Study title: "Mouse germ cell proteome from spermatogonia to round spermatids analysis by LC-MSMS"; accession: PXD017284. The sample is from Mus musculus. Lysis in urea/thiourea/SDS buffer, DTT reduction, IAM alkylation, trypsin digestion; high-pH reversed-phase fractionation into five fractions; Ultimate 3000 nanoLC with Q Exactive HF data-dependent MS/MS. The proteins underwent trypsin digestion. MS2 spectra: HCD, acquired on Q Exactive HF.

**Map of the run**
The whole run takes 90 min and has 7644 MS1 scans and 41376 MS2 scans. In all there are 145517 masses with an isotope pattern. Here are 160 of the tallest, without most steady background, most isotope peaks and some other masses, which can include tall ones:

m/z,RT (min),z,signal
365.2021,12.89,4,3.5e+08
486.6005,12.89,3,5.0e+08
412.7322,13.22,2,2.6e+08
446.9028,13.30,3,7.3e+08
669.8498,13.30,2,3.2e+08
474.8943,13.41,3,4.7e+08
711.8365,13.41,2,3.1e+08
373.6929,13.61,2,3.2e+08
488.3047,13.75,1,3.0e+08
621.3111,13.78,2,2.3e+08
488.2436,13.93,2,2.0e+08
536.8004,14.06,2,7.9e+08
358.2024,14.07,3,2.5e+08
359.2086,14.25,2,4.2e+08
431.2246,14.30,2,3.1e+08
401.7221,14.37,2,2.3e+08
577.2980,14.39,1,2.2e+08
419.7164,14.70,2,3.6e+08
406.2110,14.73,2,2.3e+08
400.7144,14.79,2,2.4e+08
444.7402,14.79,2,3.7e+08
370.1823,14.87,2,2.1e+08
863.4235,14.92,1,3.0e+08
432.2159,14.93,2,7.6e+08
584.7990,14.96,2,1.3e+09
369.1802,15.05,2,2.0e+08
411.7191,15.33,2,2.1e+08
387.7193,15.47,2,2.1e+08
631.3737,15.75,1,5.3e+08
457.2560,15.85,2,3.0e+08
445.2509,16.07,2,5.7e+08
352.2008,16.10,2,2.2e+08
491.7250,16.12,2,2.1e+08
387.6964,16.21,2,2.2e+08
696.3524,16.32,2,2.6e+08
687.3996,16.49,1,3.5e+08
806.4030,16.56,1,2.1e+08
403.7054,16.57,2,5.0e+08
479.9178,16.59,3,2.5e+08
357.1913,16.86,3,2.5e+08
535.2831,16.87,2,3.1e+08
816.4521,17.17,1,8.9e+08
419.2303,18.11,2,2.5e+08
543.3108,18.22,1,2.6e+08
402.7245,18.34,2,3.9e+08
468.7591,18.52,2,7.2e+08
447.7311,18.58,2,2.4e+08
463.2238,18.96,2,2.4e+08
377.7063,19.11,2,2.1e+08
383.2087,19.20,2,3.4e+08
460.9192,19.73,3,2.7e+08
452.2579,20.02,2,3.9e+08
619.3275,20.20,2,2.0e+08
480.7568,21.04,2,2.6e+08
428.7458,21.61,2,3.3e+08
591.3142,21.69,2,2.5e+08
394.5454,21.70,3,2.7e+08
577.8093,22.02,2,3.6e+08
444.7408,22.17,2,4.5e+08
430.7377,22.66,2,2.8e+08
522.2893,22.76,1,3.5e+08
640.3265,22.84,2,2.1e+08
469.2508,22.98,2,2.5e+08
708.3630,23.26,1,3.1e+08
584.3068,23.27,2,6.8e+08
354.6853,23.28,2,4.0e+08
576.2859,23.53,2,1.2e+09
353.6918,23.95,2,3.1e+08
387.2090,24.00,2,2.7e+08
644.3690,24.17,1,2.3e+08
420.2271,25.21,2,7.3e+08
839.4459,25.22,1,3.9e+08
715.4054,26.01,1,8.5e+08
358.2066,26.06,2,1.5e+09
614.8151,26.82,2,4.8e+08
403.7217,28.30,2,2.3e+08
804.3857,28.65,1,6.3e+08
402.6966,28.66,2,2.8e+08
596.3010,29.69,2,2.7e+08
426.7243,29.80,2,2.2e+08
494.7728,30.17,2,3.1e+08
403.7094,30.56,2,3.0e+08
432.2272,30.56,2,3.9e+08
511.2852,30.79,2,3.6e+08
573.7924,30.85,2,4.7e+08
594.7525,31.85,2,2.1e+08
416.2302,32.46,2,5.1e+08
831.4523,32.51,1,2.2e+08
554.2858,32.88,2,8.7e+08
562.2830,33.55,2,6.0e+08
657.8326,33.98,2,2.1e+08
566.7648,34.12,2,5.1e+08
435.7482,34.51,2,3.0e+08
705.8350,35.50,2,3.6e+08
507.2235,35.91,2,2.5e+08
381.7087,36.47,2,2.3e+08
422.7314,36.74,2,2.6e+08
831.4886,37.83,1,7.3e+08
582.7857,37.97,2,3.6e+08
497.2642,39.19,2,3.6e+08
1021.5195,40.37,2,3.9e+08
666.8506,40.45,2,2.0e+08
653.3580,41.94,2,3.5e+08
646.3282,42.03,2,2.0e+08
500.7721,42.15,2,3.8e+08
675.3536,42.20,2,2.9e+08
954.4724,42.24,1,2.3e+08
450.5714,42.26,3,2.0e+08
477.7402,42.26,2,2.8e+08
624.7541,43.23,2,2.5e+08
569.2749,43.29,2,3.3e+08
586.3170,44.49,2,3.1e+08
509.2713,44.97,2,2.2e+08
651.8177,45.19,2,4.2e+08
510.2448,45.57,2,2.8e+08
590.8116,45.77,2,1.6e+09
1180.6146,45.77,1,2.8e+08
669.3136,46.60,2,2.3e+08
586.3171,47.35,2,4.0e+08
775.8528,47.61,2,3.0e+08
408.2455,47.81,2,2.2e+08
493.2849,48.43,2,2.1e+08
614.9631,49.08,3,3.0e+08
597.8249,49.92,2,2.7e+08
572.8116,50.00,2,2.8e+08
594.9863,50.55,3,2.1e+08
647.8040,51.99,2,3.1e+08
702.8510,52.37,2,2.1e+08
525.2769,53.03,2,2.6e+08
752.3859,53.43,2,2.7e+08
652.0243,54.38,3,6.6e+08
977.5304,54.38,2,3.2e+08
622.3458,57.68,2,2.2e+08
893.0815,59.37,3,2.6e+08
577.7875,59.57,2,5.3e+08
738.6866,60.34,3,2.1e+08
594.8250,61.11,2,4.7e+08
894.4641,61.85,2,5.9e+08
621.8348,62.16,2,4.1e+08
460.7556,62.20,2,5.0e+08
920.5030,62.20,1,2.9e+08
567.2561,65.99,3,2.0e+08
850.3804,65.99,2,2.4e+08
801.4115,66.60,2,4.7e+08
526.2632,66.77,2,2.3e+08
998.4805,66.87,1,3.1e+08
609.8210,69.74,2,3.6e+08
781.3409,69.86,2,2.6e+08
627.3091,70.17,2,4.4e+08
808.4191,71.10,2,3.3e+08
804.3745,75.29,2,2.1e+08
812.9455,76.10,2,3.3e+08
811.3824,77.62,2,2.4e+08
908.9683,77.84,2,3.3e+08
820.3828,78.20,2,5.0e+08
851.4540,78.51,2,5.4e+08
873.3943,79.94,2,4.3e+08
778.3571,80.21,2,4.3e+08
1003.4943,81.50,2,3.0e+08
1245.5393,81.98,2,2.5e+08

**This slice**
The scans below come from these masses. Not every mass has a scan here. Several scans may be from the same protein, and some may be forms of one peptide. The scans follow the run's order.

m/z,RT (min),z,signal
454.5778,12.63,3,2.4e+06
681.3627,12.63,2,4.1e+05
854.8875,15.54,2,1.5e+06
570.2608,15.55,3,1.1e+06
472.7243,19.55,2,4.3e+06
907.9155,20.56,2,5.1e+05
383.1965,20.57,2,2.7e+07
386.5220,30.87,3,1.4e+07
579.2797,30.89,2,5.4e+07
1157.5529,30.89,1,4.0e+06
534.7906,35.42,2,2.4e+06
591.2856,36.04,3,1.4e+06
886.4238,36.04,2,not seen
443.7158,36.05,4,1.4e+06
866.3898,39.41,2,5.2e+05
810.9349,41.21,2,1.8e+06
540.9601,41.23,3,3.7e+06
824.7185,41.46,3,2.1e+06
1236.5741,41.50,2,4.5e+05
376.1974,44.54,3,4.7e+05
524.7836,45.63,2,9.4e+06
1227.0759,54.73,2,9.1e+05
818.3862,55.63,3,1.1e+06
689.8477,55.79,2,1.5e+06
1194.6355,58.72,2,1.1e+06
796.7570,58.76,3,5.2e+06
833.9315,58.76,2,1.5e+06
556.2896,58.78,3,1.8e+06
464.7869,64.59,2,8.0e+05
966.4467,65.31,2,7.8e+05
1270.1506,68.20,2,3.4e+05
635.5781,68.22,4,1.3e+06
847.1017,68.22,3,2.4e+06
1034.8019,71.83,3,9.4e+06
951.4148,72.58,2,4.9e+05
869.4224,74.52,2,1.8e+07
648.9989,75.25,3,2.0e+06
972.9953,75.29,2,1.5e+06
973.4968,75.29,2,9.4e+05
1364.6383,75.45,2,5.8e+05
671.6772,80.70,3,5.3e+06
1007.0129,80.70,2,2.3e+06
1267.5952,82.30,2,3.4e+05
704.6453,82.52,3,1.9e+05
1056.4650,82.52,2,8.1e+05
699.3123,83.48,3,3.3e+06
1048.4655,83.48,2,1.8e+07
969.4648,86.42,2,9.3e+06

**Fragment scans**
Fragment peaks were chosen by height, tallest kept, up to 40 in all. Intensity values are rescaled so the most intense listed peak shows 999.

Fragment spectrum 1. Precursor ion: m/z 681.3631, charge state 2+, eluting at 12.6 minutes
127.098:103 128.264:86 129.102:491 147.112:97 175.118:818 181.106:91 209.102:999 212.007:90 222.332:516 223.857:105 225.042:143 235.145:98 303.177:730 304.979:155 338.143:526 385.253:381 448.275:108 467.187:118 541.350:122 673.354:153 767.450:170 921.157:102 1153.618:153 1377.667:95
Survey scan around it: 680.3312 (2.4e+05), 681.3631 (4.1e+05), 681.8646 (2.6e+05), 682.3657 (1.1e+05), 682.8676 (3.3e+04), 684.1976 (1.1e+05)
Peak labels: {"209.10": "b2+", "175.12": "y1+", "338.14": "b3+", "385.25": "y3+", "767.45": "y6+", "1153.62": "y9+", "541.35": "y4+", "467.19": "b4+", "448.28": "y7++", "181.11": "a2+"}
Peptide: AHEEKPERPLR [near certain]
Source protein: RPA-related protein RADX (Radx, Q8C779)

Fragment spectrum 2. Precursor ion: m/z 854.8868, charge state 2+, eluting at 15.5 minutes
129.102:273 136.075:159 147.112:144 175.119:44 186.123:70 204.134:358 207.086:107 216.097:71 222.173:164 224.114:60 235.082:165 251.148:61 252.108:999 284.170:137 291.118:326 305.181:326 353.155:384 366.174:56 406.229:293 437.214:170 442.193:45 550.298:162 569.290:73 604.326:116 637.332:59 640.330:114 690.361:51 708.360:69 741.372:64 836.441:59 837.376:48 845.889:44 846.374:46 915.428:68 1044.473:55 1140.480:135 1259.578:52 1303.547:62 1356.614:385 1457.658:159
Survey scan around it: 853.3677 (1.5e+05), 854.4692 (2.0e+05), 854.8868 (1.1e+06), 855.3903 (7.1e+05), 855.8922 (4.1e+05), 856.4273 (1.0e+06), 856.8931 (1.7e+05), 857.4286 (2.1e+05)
Peak labels: {"252.11": "b2+", "1356.61": "y13+", "353.16": "b3+", "204.13": "y2+", "305.18": "y3+", "406.23": "y4+", "129.10": "y1-H2O+", "235.08": "b2-NH3+", "1457.66": "y14+", "136.08": "immonium Y", "147.11": "y1+", "1140.48": "b11+", "640.33": "y6+", "569.29": "y5+", "216.10": "int. NT", "186.12": "y2-H2O+", "915.43": "y9+", "741.37": "y7+", "1303.55": "b12+", "224.11": "a2+", "1044.47": "y10+", "1259.58": "y12+", "846.37": "precursor-NH3++", "442.19": "int. PSQE", "845.89": "precursor-H2O++"}
Peptide: HNTPSQESSTAYTTGK [near certain]
Source protein: RPA-related protein RADX (Radx, Q8C779)

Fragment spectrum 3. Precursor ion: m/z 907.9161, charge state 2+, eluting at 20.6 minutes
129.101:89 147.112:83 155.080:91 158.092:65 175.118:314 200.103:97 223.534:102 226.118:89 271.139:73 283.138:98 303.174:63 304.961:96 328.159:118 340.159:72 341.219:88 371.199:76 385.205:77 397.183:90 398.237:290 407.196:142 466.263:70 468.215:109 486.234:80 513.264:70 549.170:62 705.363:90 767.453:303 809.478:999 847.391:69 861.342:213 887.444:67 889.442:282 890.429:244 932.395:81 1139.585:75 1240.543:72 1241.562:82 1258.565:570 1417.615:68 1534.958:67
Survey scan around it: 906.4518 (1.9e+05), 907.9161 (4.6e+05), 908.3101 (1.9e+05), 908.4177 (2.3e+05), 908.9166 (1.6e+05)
Peak labels: {"1258.57": "y12+", "398.24": "y4+", "328.16": "b5+", "468.22": "b7-H2O+", "200.10": "b3+", "129.10": "y1-H2O+", "341.22": "y3+", "147.11": "y1+", "486.23": "b7+", "271.14": "b4+", "1240.54": "y12-H2O+", "513.26": "y5+"}
Peptide: AAGAGASAPSTQATC(+57.02)N(+0.98)GPPK [very likely]
Source protein: Leucine-rich repeat and calponin homology domain-containing protein 4 (Lrch4, Q921G6)

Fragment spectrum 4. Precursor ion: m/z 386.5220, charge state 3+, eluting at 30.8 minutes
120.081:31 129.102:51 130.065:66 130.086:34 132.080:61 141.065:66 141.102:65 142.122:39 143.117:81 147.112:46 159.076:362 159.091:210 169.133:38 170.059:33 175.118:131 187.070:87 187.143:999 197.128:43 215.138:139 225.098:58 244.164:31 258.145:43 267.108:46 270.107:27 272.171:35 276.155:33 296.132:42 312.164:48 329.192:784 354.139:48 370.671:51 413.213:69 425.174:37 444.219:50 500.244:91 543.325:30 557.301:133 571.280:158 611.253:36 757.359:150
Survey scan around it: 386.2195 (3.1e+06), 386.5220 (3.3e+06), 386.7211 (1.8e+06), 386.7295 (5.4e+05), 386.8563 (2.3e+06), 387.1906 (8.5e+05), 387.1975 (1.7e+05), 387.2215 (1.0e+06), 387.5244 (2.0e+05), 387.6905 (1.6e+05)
Peak labels: {"159.08": "a2+", "159.09": "immonium W", "571.28": "y5+", "757.36": "y6+", "500.24": "y4+", "187.07": "b2+", "413.21": "y3+", "129.10": "y1-H2O+", "370.67": "y6-NH3++", "354.14": "int. SHE", "147.11": "y1+", "258.15": "y2-H2O+", "296.13": "int. ASH", "425.17": "int. ASHE", "130.09": "y1-NH3+", "276.16": "y2+", "270.11": "b3-H2O+"}
Peptide: DATLWASHEK [near certain]
Source protein: Serine hydroxymethyltransferase, cytosolic (Shmt1, P50431)

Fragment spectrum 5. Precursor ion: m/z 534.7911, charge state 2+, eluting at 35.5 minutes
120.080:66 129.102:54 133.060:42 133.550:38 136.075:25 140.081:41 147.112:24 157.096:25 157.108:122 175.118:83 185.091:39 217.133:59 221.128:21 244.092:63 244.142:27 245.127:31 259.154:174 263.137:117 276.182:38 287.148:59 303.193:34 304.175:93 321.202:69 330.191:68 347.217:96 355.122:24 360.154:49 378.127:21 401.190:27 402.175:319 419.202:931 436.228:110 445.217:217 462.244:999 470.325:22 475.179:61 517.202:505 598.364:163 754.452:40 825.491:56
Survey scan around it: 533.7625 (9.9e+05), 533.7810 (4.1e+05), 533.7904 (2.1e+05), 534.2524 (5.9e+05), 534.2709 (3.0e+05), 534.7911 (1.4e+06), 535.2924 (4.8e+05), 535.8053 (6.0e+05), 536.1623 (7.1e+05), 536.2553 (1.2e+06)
Peak labels: {"598.36": "y6+", "157.11": "y1-H2O+", "175.12": "y1+", "244.09": "b2+", "825.49": "y9+", "754.45": "y8+", "355.12": "b4-NH3+"}
Peptide: DQAGVPGGVIR [very likely]
Source protein: RPA-related protein RADX (Radx, Q8C779)

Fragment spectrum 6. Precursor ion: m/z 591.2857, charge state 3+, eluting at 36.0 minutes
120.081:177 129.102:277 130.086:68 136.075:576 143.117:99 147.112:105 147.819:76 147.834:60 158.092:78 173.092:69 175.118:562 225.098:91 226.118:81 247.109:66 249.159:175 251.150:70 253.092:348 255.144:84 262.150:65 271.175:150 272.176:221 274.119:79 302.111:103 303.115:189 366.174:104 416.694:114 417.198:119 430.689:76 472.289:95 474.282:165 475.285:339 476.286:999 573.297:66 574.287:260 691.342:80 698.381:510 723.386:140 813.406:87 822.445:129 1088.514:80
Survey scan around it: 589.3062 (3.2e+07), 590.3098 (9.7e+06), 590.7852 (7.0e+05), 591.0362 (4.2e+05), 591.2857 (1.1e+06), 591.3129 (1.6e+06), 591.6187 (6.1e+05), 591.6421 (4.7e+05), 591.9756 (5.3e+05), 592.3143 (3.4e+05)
Peak labels: {"136.08": "immonium Y", "175.12": "y1+", "698.38": "y6+", "253.09": "b2+", "272.18": "y2+", "366.17": "b3+", "472.29": "y4+", "225.10": "a2+", "813.41": "y7+", "255.14": "y2-NH3+", "158.09": "y1-NH3+", "430.69": "b7++"}
Peptide: DHLHYGHVDPESIPR [near certain]
Source protein: RPA-related protein RADX (Radx, Q8C779)

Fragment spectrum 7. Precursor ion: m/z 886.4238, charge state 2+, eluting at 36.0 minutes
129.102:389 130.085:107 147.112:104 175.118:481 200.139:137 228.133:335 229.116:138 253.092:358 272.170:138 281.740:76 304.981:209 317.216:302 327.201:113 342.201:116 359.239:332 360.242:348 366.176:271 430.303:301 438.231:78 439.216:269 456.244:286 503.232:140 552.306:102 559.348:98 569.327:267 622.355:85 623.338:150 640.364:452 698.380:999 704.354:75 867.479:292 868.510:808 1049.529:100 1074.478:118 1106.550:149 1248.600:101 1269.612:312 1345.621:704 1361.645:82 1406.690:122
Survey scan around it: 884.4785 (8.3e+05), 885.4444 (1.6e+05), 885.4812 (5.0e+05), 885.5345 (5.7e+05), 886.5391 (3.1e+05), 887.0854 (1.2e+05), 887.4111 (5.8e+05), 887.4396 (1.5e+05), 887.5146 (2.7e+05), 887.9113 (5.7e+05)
The same neutral mass as scan 6, in a different charge state and at about the same time. Recurring here: scan 6's b2+, b3+, y1+, y2+ and y6+.
Peak labels: {"698.38": "y6+", "175.12": "y1+", "253.09": "b2+", "1269.61": "y11+", "366.18": "b3+", "1106.55": "y10+", "503.23": "b4+", "272.17": "y2+", "1406.69": "y12+", "1074.48": "b9+", "1049.53": "y9+"}
Peptide: DHLHYGHVDPESIPR [near certain]
Source protein: RPA-related protein RADX (Radx, Q8C779)

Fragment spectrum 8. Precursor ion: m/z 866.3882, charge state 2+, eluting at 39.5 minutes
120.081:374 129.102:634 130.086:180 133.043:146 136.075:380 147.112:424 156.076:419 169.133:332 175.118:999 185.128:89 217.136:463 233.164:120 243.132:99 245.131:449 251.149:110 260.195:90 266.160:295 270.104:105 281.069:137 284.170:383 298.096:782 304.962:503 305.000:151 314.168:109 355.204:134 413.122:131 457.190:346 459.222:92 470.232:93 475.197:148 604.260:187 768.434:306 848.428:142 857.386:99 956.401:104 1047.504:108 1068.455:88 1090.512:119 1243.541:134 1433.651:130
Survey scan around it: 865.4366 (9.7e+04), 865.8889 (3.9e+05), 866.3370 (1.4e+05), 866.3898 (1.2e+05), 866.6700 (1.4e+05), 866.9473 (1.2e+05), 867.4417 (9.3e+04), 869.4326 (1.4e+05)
Peak labels: {"298.10": "b2+", "129.10": "y1-H2O+", "147.11": "y1+", "284.17": "y2+", "120.08": "immonium F", "266.16": "y2-H2O+", "130.09": "y1-NH3+", "133.04": "a1+", "1243.54": "b11-H2O+", "355.20": "y3+", "413.12": "b3+", "1047.50": "y9+", "270.10": "a2+", "470.23": "y4+"}
Peptide: C(+57.02)HDGTLEFTSIDAHK as its M+1 isotope [near certain]
Source protein: Serine/threonine-protein kinase VRK1 (Vrk1, Q80X41)

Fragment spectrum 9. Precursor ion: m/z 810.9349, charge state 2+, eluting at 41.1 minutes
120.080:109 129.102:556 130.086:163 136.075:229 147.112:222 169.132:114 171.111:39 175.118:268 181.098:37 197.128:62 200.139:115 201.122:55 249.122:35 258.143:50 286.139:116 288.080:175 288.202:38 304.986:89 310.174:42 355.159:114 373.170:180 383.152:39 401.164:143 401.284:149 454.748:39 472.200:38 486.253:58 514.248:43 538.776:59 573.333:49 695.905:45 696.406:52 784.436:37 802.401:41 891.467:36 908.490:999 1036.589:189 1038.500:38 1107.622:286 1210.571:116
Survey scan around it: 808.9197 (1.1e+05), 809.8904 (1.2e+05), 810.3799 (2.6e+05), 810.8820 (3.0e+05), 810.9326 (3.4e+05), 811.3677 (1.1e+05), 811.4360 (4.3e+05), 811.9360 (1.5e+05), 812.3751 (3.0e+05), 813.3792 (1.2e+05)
Peak labels: {"908.49": "y8+", "1107.62": "y10+", "175.12": "y1+", "1036.59": "y9+", "373.17": "a4+", "288.08": "b3+", "401.28": "y3+", "401.16": "b4+", "286.14": "int. N(+0.98)GL", "200.14": "int. AK", "486.25": "a5+", "696.41": "y13++ 13C", "573.33": "y5+", "695.91": "y13++", "514.25": "b5+", "454.75": "y8++", "171.11": "int. GL", "383.15": "b4-H2O+", "288.20": "y2+", "891.47": "y8-NH3+"}
Peptide: DN(+0.98)GLLAKPTHGDIIR [very likely]
Source protein: Ornithine aminotransferase, mitochondrial (Oat, P29758)

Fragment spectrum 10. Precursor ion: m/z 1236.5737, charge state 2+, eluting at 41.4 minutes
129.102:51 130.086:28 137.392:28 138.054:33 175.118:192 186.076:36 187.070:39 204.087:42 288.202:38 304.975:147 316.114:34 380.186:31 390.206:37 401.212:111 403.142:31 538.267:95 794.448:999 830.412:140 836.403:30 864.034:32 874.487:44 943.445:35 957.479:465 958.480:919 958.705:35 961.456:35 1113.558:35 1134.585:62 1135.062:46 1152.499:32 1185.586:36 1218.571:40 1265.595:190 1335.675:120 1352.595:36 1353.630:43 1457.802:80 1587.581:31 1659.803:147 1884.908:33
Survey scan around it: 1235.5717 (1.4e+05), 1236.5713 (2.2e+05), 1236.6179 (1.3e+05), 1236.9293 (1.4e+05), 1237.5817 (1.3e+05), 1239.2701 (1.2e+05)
Peak labels: {"175.12": "y1+", "1659.80": "y15+", "830.41": "y15++", "401.21": "y3+", "538.27": "y4+", "187.07": "b2+", "943.45": "y7+", "1113.56": "y9+", "316.11": "b3+", "1884.91": "y17+", "403.14": "b4+"}
Peptide: (+42.01)-SGESGQPQPGPSHAGLYLEHPER [very likely]
Source protein: RPA-related protein RADX (Radx, Q8C779)

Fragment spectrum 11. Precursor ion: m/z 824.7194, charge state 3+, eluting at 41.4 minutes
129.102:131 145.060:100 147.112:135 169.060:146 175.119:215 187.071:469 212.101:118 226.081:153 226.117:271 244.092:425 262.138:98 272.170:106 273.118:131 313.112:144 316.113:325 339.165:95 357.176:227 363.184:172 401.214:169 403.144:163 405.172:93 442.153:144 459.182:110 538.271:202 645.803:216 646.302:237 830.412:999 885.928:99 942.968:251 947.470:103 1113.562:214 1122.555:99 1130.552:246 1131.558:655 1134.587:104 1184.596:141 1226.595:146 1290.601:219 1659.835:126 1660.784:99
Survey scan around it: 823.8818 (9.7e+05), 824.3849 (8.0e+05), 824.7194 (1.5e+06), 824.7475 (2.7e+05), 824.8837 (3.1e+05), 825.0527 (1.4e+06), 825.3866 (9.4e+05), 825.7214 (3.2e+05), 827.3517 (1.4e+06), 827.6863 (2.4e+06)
Same neutral mass as scan 10, in a different charge state and at about the same time. The peaks in common include scan 10's b2+, b3+, b4+, y1+, y3+, y4+, y9+ and y15++.
Peak labels: {"830.41": "y15++", "187.07": "b2+", "316.11": "b3+", "226.12": "int. QP", "942.97": "y17++", "175.12": "y1+", "1113.56": "y9+", "538.27": "y4+", "401.21": "y3+", "403.14": "b4+", "169.06": "b2-H2O+", "442.15": "b5-H2O+", "1184.60": "y10+", "273.12": "int. SGQ", "145.06": "int. SG", "885.93": "y16-NH3++", "339.17": "int. PGPS"}
Peptide: (+42.01)-SGESGQPQPGPSHAGLYLEHPER [very likely]
Source protein: RPA-related protein RADX (Radx, Q8C779)

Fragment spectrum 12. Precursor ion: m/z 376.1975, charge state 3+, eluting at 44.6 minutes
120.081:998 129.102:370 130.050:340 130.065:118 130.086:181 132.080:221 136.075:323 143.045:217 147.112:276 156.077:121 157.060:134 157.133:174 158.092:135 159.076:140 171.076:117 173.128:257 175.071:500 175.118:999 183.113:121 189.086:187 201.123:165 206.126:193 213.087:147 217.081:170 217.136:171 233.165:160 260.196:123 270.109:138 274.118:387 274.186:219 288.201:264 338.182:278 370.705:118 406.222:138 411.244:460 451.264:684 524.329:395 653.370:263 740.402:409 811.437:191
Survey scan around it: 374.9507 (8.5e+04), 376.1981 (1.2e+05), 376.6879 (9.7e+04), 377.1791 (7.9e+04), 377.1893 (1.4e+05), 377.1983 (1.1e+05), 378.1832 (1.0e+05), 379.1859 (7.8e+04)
Peak labels: {"175.12": "y1+", "175.07": "a2+", "411.24": "y3+", "740.40": "y6+", "524.33": "y4+", "653.37": "y5+", "274.19": "y2+", "206.13": "y3++", "811.44": "y7+", "406.22": "y7++", "158.09": "y1-NH3+", "370.71": "y6++"}
Peptide: DSLASELHVR [near certain]
Source protein: Protein EURL homolog (Eurl, Q9D7G4)

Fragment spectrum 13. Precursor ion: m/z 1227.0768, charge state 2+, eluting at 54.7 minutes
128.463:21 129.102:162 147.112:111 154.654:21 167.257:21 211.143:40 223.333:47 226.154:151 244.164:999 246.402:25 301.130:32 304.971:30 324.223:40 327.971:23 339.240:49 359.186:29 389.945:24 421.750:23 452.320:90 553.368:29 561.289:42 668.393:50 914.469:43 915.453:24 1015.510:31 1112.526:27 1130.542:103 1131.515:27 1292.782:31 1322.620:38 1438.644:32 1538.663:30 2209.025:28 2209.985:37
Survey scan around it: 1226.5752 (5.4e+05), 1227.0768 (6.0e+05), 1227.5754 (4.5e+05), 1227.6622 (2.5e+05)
Peak labels: {"244.16": "y2+", "129.10": "y1-H2O+", "226.15": "b2+", "147.11": "y1+", "1130.54": "b10+", "452.32": "b4+", "668.39": "b6+", "339.24": "b3+", "914.47": "b8+", "561.29": "y5+", "211.14": "int. PL", "1322.62": "y12+", "2209.99": "y20-NH3+", "1015.51": "b9+", "359.19": "y3+", "553.37": "b5+", "2209.03": "b20+", "1112.53": "b10-H2O+"}
Peptide: KPLLTDMDTN(+0.98)GYEANNLTTDPK as its M+1 isotope [very likely]
Source protein: Mesoderm induction early response protein 1 (Mier1, Q5UAK0)

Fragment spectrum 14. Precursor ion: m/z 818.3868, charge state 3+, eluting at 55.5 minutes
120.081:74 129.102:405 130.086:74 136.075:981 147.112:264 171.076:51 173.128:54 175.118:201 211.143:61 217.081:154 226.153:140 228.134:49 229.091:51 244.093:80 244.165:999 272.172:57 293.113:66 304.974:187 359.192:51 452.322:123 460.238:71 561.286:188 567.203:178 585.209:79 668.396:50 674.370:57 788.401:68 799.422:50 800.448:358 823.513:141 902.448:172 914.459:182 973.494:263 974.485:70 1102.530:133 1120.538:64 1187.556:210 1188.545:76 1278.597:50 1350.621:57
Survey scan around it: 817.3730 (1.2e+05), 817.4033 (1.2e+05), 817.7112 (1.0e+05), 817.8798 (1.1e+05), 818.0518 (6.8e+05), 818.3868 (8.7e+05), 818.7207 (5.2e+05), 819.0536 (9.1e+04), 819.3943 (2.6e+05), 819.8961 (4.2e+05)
Peak labels: {"244.17": "y2+", "136.08": "immonium Y", "129.10": "y1-H2O+", "147.11": "y1+", "973.49": "y9+", "1187.56": "b11+", "561.29": "y5+", "914.46": "b8+", "902.45": "y8+", "217.08": "int. TD", "226.15": "b2+", "1102.53": "y10+", "452.32": "b4+", "130.09": "y1-NH3+", "460.24": "y4+", "788.40": "y7+", "293.11": "int. YE", "211.14": "int. PL", "1350.62": "b12+", "674.37": "y6+", "359.19": "y3+", "229.09": "int. NN", "668.40": "b6+", "228.13": "int. NL"}
Peptide: KPLLTDMDTN(+0.98)GYEANNLTTDPK as its M+1 isotope [very likely]
Source protein: Mesoderm induction early response protein 1 (Mier1, Q5UAK0)

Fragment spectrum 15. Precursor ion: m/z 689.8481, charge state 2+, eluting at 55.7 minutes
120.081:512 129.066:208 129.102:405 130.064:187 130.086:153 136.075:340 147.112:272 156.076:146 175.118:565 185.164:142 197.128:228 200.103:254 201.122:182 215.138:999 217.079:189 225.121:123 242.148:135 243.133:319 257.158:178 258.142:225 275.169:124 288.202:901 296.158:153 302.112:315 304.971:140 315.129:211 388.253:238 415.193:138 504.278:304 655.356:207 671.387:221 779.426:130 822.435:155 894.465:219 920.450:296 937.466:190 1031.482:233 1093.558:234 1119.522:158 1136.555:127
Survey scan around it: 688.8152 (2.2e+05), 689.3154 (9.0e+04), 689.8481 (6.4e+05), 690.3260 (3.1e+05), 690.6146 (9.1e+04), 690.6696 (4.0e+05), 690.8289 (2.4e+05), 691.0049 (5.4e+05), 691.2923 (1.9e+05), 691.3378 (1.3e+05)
Peak labels: no assignments
Peptide: no confident match

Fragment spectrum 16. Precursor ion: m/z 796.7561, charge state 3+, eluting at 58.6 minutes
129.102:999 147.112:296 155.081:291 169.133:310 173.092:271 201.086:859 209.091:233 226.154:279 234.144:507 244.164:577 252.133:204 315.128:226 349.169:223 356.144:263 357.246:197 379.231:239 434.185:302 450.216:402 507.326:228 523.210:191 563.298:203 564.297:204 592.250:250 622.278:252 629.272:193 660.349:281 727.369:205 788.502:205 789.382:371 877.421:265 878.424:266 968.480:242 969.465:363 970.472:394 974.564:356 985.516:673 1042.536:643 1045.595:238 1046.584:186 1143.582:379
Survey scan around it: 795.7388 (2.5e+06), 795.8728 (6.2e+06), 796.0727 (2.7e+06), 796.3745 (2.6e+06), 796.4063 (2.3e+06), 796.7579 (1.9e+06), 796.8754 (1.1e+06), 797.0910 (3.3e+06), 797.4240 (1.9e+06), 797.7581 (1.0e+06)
Peak labels: {"129.10": "y1-H2O+", "985.52": "y9+", "1042.54": "y10+", "244.16": "y2+", "1143.58": "y11+", "974.56": "b10+", "147.11": "y1+", "660.35": "y6+", "226.15": "b2+", "968.48": "y9-NH3+", "379.23": "int. PPLA", "1045.60": "b11+", "507.33": "b5+", "788.50": "b8+", "357.25": "y3+", "629.27": "int. PVETSD"}
Peptide: KPPLAPALGEAEATGPVETSDLPK [near certain]
Source protein: Cyclin-K (Ccnk, O88874)

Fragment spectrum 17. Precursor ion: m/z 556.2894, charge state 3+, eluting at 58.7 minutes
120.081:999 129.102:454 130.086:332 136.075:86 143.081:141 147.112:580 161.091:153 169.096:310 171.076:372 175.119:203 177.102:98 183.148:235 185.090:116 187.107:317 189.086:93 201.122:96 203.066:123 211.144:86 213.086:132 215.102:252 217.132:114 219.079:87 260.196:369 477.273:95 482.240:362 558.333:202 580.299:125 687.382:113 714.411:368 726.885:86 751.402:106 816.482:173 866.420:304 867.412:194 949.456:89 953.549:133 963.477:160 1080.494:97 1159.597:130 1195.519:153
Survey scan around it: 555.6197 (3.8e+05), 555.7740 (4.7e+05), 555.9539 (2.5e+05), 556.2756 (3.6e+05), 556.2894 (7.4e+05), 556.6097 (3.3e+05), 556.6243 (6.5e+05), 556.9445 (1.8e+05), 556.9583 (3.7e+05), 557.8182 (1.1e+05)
Peak labels: {"147.11": "y1+", "129.10": "y1-H2O+", "260.20": "y2+", "130.09": "y1-NH3+", "187.11": "a2+", "215.10": "b2+", "816.48": "y7+", "953.55": "y8+", "477.27": "y8++", "726.89": "y13++"}
Peptide: VDSDSPLHSDLQILK [very likely]
Source protein: Ubiquitin-conjugating enzyme E2 Q2 (Ube2q2, Q8K2Z8)

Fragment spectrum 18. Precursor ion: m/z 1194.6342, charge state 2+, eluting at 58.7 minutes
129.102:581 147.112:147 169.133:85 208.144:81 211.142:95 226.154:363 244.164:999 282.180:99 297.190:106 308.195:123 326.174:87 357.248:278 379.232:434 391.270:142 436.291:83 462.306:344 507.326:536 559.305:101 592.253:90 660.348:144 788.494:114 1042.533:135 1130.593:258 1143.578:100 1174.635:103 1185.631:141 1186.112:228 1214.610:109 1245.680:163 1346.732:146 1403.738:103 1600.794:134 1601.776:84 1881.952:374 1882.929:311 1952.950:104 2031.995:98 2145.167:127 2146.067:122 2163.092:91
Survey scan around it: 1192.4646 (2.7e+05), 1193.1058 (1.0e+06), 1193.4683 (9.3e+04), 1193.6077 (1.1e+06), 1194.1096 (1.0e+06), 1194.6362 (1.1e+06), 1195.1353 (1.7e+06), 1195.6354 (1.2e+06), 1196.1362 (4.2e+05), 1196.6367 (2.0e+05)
The same neutral mass as scan 16, at another charge and at about the same time. The peaks in common include scan 16's b5+, b8+, y1+, y2+, y3+, y6+, y10+ and y11+.
Peak labels: {"244.16": "y2+", "129.10": "y1-H2O+", "507.33": "b5+", "379.23": "int. PPLA", "1881.95": "y19+", "226.15": "b2+", "357.25": "y3+", "1130.59": "y23++", "1186.11": "precursor-NH3++", "1245.68": "b13+", "147.11": "y1+", "1346.73": "b14+", "660.35": "y6+", "1185.63": "precursor-H2O++", "1042.53": "y10+", "1600.79": "y16+", "308.20": "int. PPL", "2146.07": "y22-NH3+", "788.49": "b8+", "1214.61": "y12+", "1952.95": "y20+", "1403.74": "b15+", "1174.64": "b12+", "559.31": "y5+", "1143.58": "y11+", "282.18": "int. PLA", "2032.00": "b21+", "211.14": "int. PL", "2163.09": "y22+", "436.29": "b4+", "208.14": "b2-H2O+"}
Peptide: KPPLAPALGEAEATGPVETSDLPK [near certain]
Source protein: Cyclin-K (Ccnk, O88874)

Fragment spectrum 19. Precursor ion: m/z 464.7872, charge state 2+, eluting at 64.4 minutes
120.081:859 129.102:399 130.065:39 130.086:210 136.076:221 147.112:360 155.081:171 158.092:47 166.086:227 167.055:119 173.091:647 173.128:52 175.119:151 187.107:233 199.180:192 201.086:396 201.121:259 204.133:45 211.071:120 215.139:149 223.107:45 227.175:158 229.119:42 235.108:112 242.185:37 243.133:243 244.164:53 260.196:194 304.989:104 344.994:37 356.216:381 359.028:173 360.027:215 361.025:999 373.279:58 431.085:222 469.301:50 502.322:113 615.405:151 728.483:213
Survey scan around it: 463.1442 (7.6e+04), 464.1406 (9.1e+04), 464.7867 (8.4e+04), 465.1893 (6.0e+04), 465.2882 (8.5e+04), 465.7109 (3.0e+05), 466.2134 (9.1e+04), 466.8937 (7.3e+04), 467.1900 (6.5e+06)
Peak labels: {"173.09": "a2+", "129.10": "y1-H2O+", "201.09": "b2+", "356.22": "int. ELL", "147.11": "y1+", "728.48": "y6+", "130.09": "y1-NH3+", "260.20": "y2+", "615.41": "y5+", "502.32": "y4+", "373.28": "y3+", "469.30": "int. LLEI", "242.19": "y2-H2O+"}
Peptide: AELLEIIK [near certain]
Source protein: Putative pre-mRNA-splicing factor ATP-dependent RNA helicase DHX32 (Dhx32, Q8BZS9)

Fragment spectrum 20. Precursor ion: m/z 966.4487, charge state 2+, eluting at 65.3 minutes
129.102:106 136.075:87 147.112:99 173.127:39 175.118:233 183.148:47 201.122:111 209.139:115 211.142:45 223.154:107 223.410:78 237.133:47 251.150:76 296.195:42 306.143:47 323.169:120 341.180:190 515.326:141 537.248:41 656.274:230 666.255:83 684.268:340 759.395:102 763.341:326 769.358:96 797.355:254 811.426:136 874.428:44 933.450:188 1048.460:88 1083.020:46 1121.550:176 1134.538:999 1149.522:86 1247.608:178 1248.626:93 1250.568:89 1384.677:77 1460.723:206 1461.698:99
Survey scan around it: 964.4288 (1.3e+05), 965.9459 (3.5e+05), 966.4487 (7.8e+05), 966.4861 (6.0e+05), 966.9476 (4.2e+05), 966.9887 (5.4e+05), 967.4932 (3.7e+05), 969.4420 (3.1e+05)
Peak labels: {"1134.54": "y9+", "684.27": "b6+", "797.36": "b7+", "175.12": "y1+", "656.27": "a6+", "1247.61": "y10+", "515.33": "y4+", "223.15": "int. HI-CO", "759.40": "y6+", "769.36": "a7+", "136.08": "immonium Y", "666.26": "b6-H2O+", "1384.68": "y11+", "251.15": "int. HI", "183.15": "int. IP-CO", "211.14": "int. IP", "874.43": "y7+"}
Peptide: TGDSWHIPYDEDLVQR as its M+1 isotope [very likely]
Source protein: Mitochondrial ribonuclease P catalytic subunit (Prorp, Q8JZY4)

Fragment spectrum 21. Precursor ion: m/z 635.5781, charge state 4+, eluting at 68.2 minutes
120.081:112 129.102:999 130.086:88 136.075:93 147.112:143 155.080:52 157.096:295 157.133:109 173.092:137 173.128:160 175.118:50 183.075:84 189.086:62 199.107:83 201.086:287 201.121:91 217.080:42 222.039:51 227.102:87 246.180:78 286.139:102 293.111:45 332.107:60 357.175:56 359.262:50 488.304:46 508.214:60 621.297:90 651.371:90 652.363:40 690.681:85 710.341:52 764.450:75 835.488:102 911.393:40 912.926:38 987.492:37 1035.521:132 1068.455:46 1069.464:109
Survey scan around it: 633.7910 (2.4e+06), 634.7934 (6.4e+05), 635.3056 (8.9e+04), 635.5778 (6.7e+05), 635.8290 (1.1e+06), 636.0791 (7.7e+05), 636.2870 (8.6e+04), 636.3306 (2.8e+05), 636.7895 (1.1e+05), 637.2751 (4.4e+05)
Peak labels: {"129.10": "a2+", "157.10": "b2+", "201.09": "int. EA", "147.11": "y1+", "173.09": "int. EA-CO", "1035.52": "y18++", "286.14": "b3+", "835.49": "y7+", "136.08": "immonium Y", "621.30": "int. PEGSHI", "651.37": "y5+", "130.09": "y1-NH3+", "227.10": "int. PE", "690.68": "y18+++", "183.08": "int. EA-H2O", "199.11": "int. PE-CO", "246.18": "y2+", "764.45": "y6+", "508.21": "int. PEGSH", "357.18": "b4+", "359.26": "y3+", "488.30": "y4+", "293.11": "int. YE"}
Peptide: GVEAIPEGSHIKDNEQALYELVK [near certain]
Source protein: Mesoderm induction early response protein 1 (Mier1, Q5UAK0)

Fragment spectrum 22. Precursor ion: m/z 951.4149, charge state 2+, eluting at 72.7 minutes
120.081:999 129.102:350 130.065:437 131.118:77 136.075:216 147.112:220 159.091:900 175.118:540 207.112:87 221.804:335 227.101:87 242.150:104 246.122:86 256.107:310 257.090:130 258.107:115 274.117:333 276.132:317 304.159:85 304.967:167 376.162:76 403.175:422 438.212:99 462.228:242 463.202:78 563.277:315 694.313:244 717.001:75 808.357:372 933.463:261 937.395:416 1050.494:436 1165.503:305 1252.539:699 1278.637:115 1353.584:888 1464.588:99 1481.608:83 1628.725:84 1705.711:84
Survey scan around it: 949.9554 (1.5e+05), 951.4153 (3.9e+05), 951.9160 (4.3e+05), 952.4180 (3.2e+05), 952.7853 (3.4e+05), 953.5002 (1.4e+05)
Peak labels: {"120.08": "immonium F", "159.09": "immonium W", "1353.58": "y12+", "1252.54": "y11+", "175.12": "y1+", "1050.49": "y9+", "403.18": "b3-H2O+", "937.40": "y8+", "808.36": "y7+", "274.12": "b2+", "276.13": "int. FQ", "563.28": "y5+", "256.11": "b2-H2O+", "1165.50": "y10+", "694.31": "y6+", "462.23": "y4+", "246.12": "a2+", "304.16": "y2+", "1628.73": "y14+"}
Peptide: WSFQTSDLENMTSAER [near certain]
Source protein: AT-rich interactive domain-containing protein 4B (Arid4b, A2CG63)

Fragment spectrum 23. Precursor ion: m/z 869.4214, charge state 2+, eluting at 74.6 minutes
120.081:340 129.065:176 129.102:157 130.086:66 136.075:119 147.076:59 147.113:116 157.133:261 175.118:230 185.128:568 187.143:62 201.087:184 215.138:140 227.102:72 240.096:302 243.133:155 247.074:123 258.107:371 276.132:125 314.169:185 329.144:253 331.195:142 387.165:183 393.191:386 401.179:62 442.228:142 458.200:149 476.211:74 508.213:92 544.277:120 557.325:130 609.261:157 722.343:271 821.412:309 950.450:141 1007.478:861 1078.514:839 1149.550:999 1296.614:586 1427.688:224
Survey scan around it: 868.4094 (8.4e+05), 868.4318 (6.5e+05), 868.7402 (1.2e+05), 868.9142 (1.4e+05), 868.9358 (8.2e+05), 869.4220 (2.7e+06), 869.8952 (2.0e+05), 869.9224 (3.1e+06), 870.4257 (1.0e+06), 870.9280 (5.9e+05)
Peak labels: {"1149.55": "y11+", "1007.48": "y9+", "1078.51": "y10+", "1296.61": "y12+", "185.13": "b2+", "393.19": "y3+", "258.11": "int. EQ", "120.08": "immonium F", "821.41": "y7+", "240.10": "int. EQ-H2O", "722.34": "y6+", "157.13": "a2+", "329.14": "int. AEQ", "175.12": "y1+", "314.17": "b3+", "201.09": "int. AE", "129.07": "int. AG", "609.26": "y5+", "442.23": "b4+", "950.45": "y8+", "215.14": "int. LT", "276.13": "int. QF", "247.07": "int. DM", "508.21": "y4+", "476.21": "int. AEQF", "187.14": "int. LT-CO"}
Peptide: LAEQFAAGEVLTDMSR [near certain]
Source protein: Serine/threonine-protein kinase VRK1 (Vrk1, Q80X41)

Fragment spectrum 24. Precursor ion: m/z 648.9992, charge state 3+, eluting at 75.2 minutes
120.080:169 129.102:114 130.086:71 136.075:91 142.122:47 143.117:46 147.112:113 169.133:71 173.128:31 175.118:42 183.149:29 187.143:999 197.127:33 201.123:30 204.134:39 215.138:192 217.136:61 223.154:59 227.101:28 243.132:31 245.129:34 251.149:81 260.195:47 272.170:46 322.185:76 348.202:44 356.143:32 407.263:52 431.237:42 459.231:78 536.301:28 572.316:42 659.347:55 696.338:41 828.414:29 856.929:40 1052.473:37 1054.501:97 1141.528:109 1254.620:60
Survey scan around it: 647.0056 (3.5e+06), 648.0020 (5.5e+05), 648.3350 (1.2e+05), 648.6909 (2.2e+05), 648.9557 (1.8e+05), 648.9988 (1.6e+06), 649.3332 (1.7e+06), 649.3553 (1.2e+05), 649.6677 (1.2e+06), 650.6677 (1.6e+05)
Peak labels: {"187.14": "a2+", "215.14": "b2+", "120.08": "immonium F", "129.10": "y1-H2O+", "147.11": "y1+", "1141.53": "y9+", "1054.50": "y8+", "136.08": "immonium Y", "251.15": "int. IH", "130.09": "y1-NH3+", "1254.62": "y10+", "223.15": "int. IH-CO", "407.26": "y3+", "260.20": "y2+", "348.20": "int. PIH", "696.34": "y11++", "856.93": "y14-H2O++", "204.13": "y3++", "197.13": "b2-H2O+", "356.14": "int. PEE", "173.13": "int. LS-CO", "243.13": "int. IE", "201.12": "int. LS", "828.41": "y6+", "536.30": "y4+", "227.10": "int. EP"}
Peptide: TIEPIHLSPEEYEFLK [near certain]
Source protein: Mitochondrial ribonuclease P catalytic subunit (Prorp, Q8JZY4)

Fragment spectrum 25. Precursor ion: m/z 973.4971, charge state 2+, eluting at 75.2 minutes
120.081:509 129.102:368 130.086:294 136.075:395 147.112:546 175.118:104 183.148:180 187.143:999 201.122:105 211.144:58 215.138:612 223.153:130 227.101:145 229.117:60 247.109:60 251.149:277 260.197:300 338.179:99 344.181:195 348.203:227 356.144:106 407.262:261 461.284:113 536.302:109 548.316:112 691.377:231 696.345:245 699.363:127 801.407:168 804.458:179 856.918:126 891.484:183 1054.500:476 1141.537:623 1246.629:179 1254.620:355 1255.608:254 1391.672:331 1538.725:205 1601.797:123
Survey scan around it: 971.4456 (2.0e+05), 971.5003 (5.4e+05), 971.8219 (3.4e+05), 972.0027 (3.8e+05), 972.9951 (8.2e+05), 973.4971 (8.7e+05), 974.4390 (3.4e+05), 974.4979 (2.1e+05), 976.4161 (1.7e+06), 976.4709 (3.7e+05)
Peak labels: {"187.14": "a2+", "1141.54": "y9+", "215.14": "b2+", "147.11": "y1+", "120.08": "immonium F", "1054.50": "y8+", "136.08": "immonium Y", "129.10": "y1-H2O+", "1254.62": "y10+", "1391.67": "y11+", "260.20": "y2+", "130.09": "y1-NH3+", "251.15": "int. IH", "407.26": "y3+", "696.35": "y11++", "691.38": "b6+", "348.20": "int. PIH", "1538.73": "b13+", "344.18": "b3+", "891.48": "b8+", "183.15": "int. PI-CO", "1246.63": "b11+", "804.46": "b7+", "801.41": "y13++", "227.10": "int. EP", "223.15": "int. IH-CO", "699.36": "y5+", "856.92": "y14-H2O++", "1601.80": "y13+", "461.28": "int. PIHL", "548.32": "int. PIHLS", "536.30": "y4+", "356.14": "int. PEE", "201.12": "int. LS", "338.18": "int. HLS", "211.14": "int. PI"}
Peptide: TIEPIHLSPEEYEFLK as its M+1 isotope [near certain]
Source protein: Mitochondrial ribonuclease P catalytic subunit (Prorp, Q8JZY4)

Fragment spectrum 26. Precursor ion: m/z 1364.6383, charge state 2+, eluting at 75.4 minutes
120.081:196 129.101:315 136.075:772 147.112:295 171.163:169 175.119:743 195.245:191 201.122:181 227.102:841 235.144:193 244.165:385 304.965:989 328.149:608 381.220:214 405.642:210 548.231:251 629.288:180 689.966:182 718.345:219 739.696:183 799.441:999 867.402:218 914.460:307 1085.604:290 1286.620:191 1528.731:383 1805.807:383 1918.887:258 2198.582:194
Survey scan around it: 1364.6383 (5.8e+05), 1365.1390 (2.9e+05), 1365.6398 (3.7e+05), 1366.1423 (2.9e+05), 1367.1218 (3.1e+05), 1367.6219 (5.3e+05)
Peak labels: {"799.44": "y7+", "227.10": "int. PE", "136.08": "immonium Y", "328.15": "int. PET", "244.17": "y2+", "1528.73": "y13+", "1805.81": "y15+", "129.10": "y1-H2O+", "914.46": "y8+", "147.11": "y1+", "1918.89": "y16+", "548.23": "int. PETGY", "381.22": "y3+", "120.08": "immonium F", "235.14": "a2+", "201.12": "int. SL", "629.29": "b6-H2O+"}
Peptide: VYPETGYINYDQLEEN(+0.98)ASLFHPK [very likely]
Source protein: Serine hydroxymethyltransferase, cytosolic (Shmt1, P50431)

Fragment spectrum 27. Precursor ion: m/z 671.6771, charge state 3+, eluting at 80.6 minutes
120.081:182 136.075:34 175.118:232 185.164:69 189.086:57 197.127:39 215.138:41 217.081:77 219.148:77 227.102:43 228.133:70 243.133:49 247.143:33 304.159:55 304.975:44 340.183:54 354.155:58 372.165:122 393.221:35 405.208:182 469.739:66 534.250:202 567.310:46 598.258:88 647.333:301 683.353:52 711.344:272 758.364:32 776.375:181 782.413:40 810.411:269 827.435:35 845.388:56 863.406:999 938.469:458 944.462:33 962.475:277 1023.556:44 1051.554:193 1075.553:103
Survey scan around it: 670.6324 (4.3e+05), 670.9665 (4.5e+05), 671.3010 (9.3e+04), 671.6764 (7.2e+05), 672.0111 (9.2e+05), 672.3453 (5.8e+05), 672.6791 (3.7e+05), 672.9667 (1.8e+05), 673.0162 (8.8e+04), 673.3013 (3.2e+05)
Peak labels: {"863.41": "y7+", "938.47": "b8+", "647.33": "y5+", "962.48": "y8+", "711.34": "b6+", "810.41": "b7+", "175.12": "y1+", "534.25": "y4+", "1051.55": "b9+", "120.08": "immonium F", "405.21": "y3+", "776.38": "y6+", "372.17": "b3+", "1075.55": "y9+", "598.26": "b5+", "217.08": "int. SE", "228.13": "int. VQ", "469.74": "b8++", "354.16": "b3-H2O+", "189.09": "int. SE-CO", "304.16": "y2+", "340.18": "int. PEI", "243.13": "int. EI", "567.31": "int. PEIVQ", "1023.56": "a9+", "227.10": "int. PE", "215.14": "int. EI-CO", "782.41": "a7+", "944.46": "y8-H2O+", "758.36": "y6-H2O+"}
Peptide: FSHPEIVQLVSELETER [near certain]
Source protein: 5'-deoxynucleotidase HDDC2 (Hddc2, Q3SXD3)

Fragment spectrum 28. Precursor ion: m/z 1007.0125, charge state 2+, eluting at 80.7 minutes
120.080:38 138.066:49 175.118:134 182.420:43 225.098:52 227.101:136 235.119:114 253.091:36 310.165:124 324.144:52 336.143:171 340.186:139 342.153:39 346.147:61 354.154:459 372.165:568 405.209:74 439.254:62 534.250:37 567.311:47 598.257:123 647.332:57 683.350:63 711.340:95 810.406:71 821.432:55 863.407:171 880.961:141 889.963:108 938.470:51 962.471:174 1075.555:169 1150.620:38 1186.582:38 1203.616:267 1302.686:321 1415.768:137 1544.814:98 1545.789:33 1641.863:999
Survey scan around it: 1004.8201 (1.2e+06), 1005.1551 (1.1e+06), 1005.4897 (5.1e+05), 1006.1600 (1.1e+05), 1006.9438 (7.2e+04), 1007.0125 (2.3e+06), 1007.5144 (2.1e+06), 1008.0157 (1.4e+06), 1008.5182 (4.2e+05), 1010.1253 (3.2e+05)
The same neutral mass as scan 27, at another charge and at about the same time. Recurring here: scan 27's b8+, y1+, y3+, y4+, y5+, y7+, y8+ and y9+.
Peak labels: {"1641.86": "y14+", "372.17": "b3+", "354.15": "b3-H2O+", "1302.69": "y11+", "1203.62": "y10+", "962.47": "y8+", "863.41": "y7+", "1075.56": "y9+", "880.96": "y15-H2O++", "340.19": "int. PEI", "1415.77": "y12+", "227.10": "int. PE", "175.12": "y1+", "598.26": "b5+", "235.12": "int. HP", "889.96": "y15++", "1544.81": "y13+", "711.34": "b6+", "405.21": "y3+", "810.41": "b7+", "683.35": "a6+", "439.25": "int. PEIV", "647.33": "y5+", "821.43": "y14++", "225.10": "int. SH", "938.47": "b8+", "567.31": "int. PEIVQ", "1186.58": "y10-NH3+", "1150.62": "b10+", "120.08": "immonium F", "534.25": "y4+"}
Peptide: FSHPEIVQLVSELETER [near certain]
Source protein: 5'-deoxynucleotidase HDDC2 (Hddc2, Q3SXD3)

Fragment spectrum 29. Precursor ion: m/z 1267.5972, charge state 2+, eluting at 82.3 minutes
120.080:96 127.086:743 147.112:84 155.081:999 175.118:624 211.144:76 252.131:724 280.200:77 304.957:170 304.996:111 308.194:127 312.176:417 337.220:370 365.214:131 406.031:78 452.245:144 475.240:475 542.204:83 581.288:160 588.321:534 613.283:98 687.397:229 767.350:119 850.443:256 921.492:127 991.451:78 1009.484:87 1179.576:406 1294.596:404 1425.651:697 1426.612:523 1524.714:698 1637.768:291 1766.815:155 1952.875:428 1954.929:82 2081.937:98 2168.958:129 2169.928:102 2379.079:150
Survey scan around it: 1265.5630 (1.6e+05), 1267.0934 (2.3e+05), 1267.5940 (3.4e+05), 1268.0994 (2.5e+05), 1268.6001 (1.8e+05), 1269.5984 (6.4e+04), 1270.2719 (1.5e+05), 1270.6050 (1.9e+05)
Peak labels: {"155.08": "b2+", "127.09": "a2+", "252.13": "b3+", "1524.71": "y12+", "1425.65": "y11+", "175.12": "y1+", "588.32": "y4+", "475.24": "y3+", "1952.88": "y16+", "312.18": "y2+", "1179.58": "y9+", "1294.60": "y10+", "337.22": "a4+", "1637.77": "y13+", "850.44": "y6+", "687.40": "y5+", "581.29": "b6+", "1766.82": "y14+", "2379.08": "y20+", "452.25": "b5+", "365.21": "b4+", "2168.96": "y18+", "308.19": "int. PPL", "921.49": "y7+", "767.35": "b8+", "2081.94": "y17+", "1009.48": "b10+", "991.45": "b10-H2O+", "211.14": "int. PL"}
Peptide: GPPLSEGEELVMDEEAYVLYHR as its M+1 isotope [near certain]
Source protein: Glutamate-rich WD repeat-containing protein 1 (Grwd1, Q810D6)

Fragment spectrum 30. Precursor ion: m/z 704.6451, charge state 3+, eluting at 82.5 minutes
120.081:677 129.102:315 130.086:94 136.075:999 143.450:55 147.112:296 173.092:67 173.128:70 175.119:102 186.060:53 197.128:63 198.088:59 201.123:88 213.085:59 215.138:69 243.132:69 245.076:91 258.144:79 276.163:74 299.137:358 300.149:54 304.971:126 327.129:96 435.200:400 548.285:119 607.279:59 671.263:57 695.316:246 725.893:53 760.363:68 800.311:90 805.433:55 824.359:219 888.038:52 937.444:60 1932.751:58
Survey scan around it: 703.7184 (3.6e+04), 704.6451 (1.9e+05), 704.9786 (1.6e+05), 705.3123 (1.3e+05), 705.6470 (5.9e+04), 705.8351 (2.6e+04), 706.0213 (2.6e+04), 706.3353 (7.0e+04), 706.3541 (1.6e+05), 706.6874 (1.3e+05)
Peak labels: {"136.08": "immonium Y", "120.08": "immonium F", "435.20": "y3+", "299.14": "a2+", "129.10": "y1-H2O+", "147.11": "y1+", "695.32": "y5+", "824.36": "y6+", "548.29": "y4+", "327.13": "b2+", "130.09": "y1-NH3+", "245.08": "int. DE", "258.14": "y2-NH3+", "215.14": "int. EL-CO", "243.13": "int. EL", "760.36": "y6-CH4SO+", "937.44": "y7+", "671.26": "b6+"}
Peptide: YYGGTEFIDELEM(+15.99)LC(+57.02)QK [near certain]
Source protein: Serine hydroxymethyltransferase, cytosolic (Shmt1, P50431)

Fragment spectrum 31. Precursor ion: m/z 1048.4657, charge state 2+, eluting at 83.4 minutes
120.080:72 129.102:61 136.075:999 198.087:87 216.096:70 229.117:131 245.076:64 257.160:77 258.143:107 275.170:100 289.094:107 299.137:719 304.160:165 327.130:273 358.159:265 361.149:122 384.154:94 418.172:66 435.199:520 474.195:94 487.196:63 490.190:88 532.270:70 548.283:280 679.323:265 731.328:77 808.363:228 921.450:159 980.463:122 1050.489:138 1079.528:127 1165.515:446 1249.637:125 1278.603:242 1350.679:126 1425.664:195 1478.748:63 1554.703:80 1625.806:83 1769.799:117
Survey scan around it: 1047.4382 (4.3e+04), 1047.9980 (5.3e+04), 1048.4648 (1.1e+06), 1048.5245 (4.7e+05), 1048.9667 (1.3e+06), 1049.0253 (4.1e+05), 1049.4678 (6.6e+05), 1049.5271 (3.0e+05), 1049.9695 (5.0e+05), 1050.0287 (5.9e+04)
Relative to scan 30, the neutral mass is about 16.00 Da lighter. Shared peaks include scan 30's b2+, y3+ and y4+. Moved by the same mass: that scan's y5+ to 679.32, y6+ to 808.36, y7+ to 921.45.
Peak labels: {"136.08": "immonium Y", "299.14": "a2+", "435.20": "y3+", "1165.52": "y9+", "548.28": "y4+", "327.13": "b2+", "358.16": "int. IDE", "679.32": "y5+", "1278.60": "y10+", "808.36": "y6+", "1425.66": "y11+", "921.45": "y7+", "1050.49": "y8+", "229.12": "int. ID", "1769.80": "y15+", "258.14": "y2-NH3+", "289.09": "int. C(+57.02)Q", "275.17": "y2+", "384.15": "b3+", "198.09": "int. GGT-H2O", "1554.70": "y12+", "257.16": "y2-H2O+", "120.08": "immonium F", "216.10": "int. GGT", "418.17": "y3-NH3+", "245.08": "int. DE", "129.10": "y1-H2O+"}
Peptide: YYGGTEFIDELEMLC(+57.02)QK [near certain]
Source protein: Serine hydroxymethyltransferase, cytosolic (Shmt1, P50431)

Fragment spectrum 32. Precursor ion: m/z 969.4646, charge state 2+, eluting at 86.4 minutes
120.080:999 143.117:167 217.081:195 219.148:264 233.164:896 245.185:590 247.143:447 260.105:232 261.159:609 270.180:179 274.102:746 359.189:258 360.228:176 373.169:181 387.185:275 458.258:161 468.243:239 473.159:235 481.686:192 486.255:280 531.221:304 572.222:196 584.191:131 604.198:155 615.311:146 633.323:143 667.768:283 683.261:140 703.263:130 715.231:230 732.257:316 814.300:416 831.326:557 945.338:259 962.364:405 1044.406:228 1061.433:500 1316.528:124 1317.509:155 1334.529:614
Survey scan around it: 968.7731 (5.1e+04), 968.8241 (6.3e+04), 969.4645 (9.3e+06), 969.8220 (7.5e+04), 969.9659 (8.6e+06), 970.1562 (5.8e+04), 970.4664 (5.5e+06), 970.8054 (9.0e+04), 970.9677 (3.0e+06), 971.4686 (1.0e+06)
Peak labels: {"120.08": "immonium F", "233.16": "int. FL-CO", "274.10": "int. SEG", "1334.53": "b12+", "261.16": "int. FL", "245.19": "y2+", "831.33": "b7+", "1061.43": "b9+", "247.14": "int. VF", "814.30": "b7-NH3+", "962.36": "b8+", "732.26": "b6+", "387.19": "int. SEGI", "219.15": "int. VF-CO", "945.34": "b8-NH3+", "473.16": "int. QDDN", "260.11": "b2+", "715.23": "b6-NH3+", "1044.41": "b9-NH3+", "217.08": "int. SE", "373.17": "int. VSEG", "270.18": "int. GIV", "360.23": "int. IVF", "604.20": "b5+", "1317.51": "b12-NH3+", "1316.53": "b12-H2O+"}
Peptide: MQDDNQVMVSEGIVFLI [very likely]
Source protein: DNA replication licensing factor MCM3 (Mcm3, P25206)

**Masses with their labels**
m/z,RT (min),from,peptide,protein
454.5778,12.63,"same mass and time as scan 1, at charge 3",AHEEKPERPLR,Radx
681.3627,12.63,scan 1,AHEEKPERPLR,Radx
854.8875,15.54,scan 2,HNTPSQESSTAYTTGK,Radx
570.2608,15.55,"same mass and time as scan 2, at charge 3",HNTPSQESSTAYTTGK,Radx
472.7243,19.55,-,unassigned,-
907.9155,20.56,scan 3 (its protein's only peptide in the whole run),AAGAGASAPSTQATC(+57.02)N(+0.98)GPPK,Lrch4 (rests on one peptide)
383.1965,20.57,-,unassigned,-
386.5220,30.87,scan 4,DATLWASHEK,Shmt1
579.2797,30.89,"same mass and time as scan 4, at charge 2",DATLWASHEK,Shmt1
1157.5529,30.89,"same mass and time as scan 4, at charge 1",DATLWASHEK,Shmt1
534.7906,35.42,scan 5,DQAGVPGGVIR,Radx
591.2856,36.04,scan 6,DHLHYGHVDPESIPR,Radx
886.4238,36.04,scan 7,DHLHYGHVDPESIPR,Radx
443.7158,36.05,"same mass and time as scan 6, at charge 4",DHLHYGHVDPESIPR,Radx
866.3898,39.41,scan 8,C(+57.02)HDGTLEFTSIDAHK as its M+1 isotope,Vrk1
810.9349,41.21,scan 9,DN(+0.98)GLLAKPTHGDIIR,Oat
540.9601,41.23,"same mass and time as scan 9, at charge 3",DN(+0.98)GLLAKPTHGDIIR,Oat
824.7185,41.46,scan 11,(+42.01)-SGESGQPQPGPSHAGLYLEHPER,Radx
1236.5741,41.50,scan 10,(+42.01)-SGESGQPQPGPSHAGLYLEHPER,Radx
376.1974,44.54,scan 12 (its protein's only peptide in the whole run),DSLASELHVR,Eurl (rests on one peptide)
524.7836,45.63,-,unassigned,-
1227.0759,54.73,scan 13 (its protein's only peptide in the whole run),KPLLTDMDTN(+0.98)GYEANNLTTDPK as its M+1 isotope,Mier1 (rests on one peptide)
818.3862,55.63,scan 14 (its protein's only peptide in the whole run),KPLLTDMDTN(+0.98)GYEANNLTTDPK as its M+1 isotope,Mier1 (rests on one peptide)
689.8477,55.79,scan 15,unassigned,-
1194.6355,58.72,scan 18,KPPLAPALGEAEATGPVETSDLPK,Ccnk
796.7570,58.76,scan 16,KPPLAPALGEAEATGPVETSDLPK,Ccnk
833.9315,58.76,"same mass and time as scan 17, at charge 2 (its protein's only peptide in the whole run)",VDSDSPLHSDLQILK,Ube2q2 (rests on one peptide)
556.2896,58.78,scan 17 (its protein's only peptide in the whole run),VDSDSPLHSDLQILK,Ube2q2 (rests on one peptide)
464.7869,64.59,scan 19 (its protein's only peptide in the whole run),AELLEIIK,Dhx32 (rests on one peptide)
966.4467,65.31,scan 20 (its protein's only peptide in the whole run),TGDSWHIPYDEDLVQR as its M+1 isotope,Prorp (rests on one peptide)
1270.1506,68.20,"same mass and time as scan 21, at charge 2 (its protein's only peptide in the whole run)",GVEAIPEGSHIKDNEQALYELVK,Mier1 (rests on one peptide)
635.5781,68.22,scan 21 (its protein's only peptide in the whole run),GVEAIPEGSHIKDNEQALYELVK,Mier1 (rests on one peptide)
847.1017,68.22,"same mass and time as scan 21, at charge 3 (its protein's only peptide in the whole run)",GVEAIPEGSHIKDNEQALYELVK,Mier1 (rests on one peptide)
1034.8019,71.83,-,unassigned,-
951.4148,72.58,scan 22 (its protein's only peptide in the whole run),WSFQTSDLENMTSAER,Arid4b (rests on one peptide)
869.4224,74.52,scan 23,LAEQFAAGEVLTDMSR,Vrk1
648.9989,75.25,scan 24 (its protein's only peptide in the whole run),TIEPIHLSPEEYEFLK,Prorp (rests on one peptide)
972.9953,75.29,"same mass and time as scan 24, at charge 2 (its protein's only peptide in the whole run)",TIEPIHLSPEEYEFLK,Prorp (rests on one peptide)
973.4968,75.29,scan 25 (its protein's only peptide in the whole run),TIEPIHLSPEEYEFLK as its M+1 isotope,Prorp (rests on one peptide)
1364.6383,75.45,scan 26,VYPETGYINYDQLEEN(+0.98)ASLFHPK,Shmt1
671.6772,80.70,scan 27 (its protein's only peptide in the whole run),FSHPEIVQLVSELETER,Hddc2 (rests on one peptide)
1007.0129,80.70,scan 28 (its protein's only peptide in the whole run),FSHPEIVQLVSELETER,Hddc2 (rests on one peptide)
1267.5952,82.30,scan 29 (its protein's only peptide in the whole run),GPPLSEGEELVMDEEAYVLYHR as its M+1 isotope,Grwd1 (rests on one peptide)
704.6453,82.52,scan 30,YYGGTEFIDELEM(+15.99)LC(+57.02)QK,Shmt1
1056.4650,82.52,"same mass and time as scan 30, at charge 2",YYGGTEFIDELEM(+15.99)LC(+57.02)QK,Shmt1
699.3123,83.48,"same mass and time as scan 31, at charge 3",YYGGTEFIDELEMLC(+57.02)QK,Shmt1
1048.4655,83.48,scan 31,YYGGTEFIDELEMLC(+57.02)QK,Shmt1
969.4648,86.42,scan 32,MQDDNQVMVSEGIVFLI,Mcm3

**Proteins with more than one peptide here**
- Scans 1, 2, 5, 6, 7, 10 and 11: 5 peptides of RPA-related protein RADX (Radx, Q8C779). These scans cover residues 2-35, 172-182, 654-669 and 692-706 of its 850 residues.
- Scans 4, 26, 30 and 31: 3 peptides of Serine hydroxymethyltransferase, cytosolic (Shmt1, P50431). These scans cover residues 5-14, 76-92 and 168-190 of its 478 residues.
- Scans 8 and 23: 2 peptides of Serine/threonine-protein kinase VRK1 (Vrk1, Q80X41). These scans cover residues 19-34 and 220-234 of its 440 residues.
- Scans 13, 14 and 21: 2 peptides of Mesoderm induction early response protein 1 (Mier1, Q5UAK0). These scans cover residues 239-261 and 434-455 of its 511 residues.
- Scans 20, 24 and 25: 2 peptides of Mitochondrial ribonuclease P catalytic subunit (Prorp, Q8JZY4). These scans cover residues 351-366 and 549-564 of its 584 residues.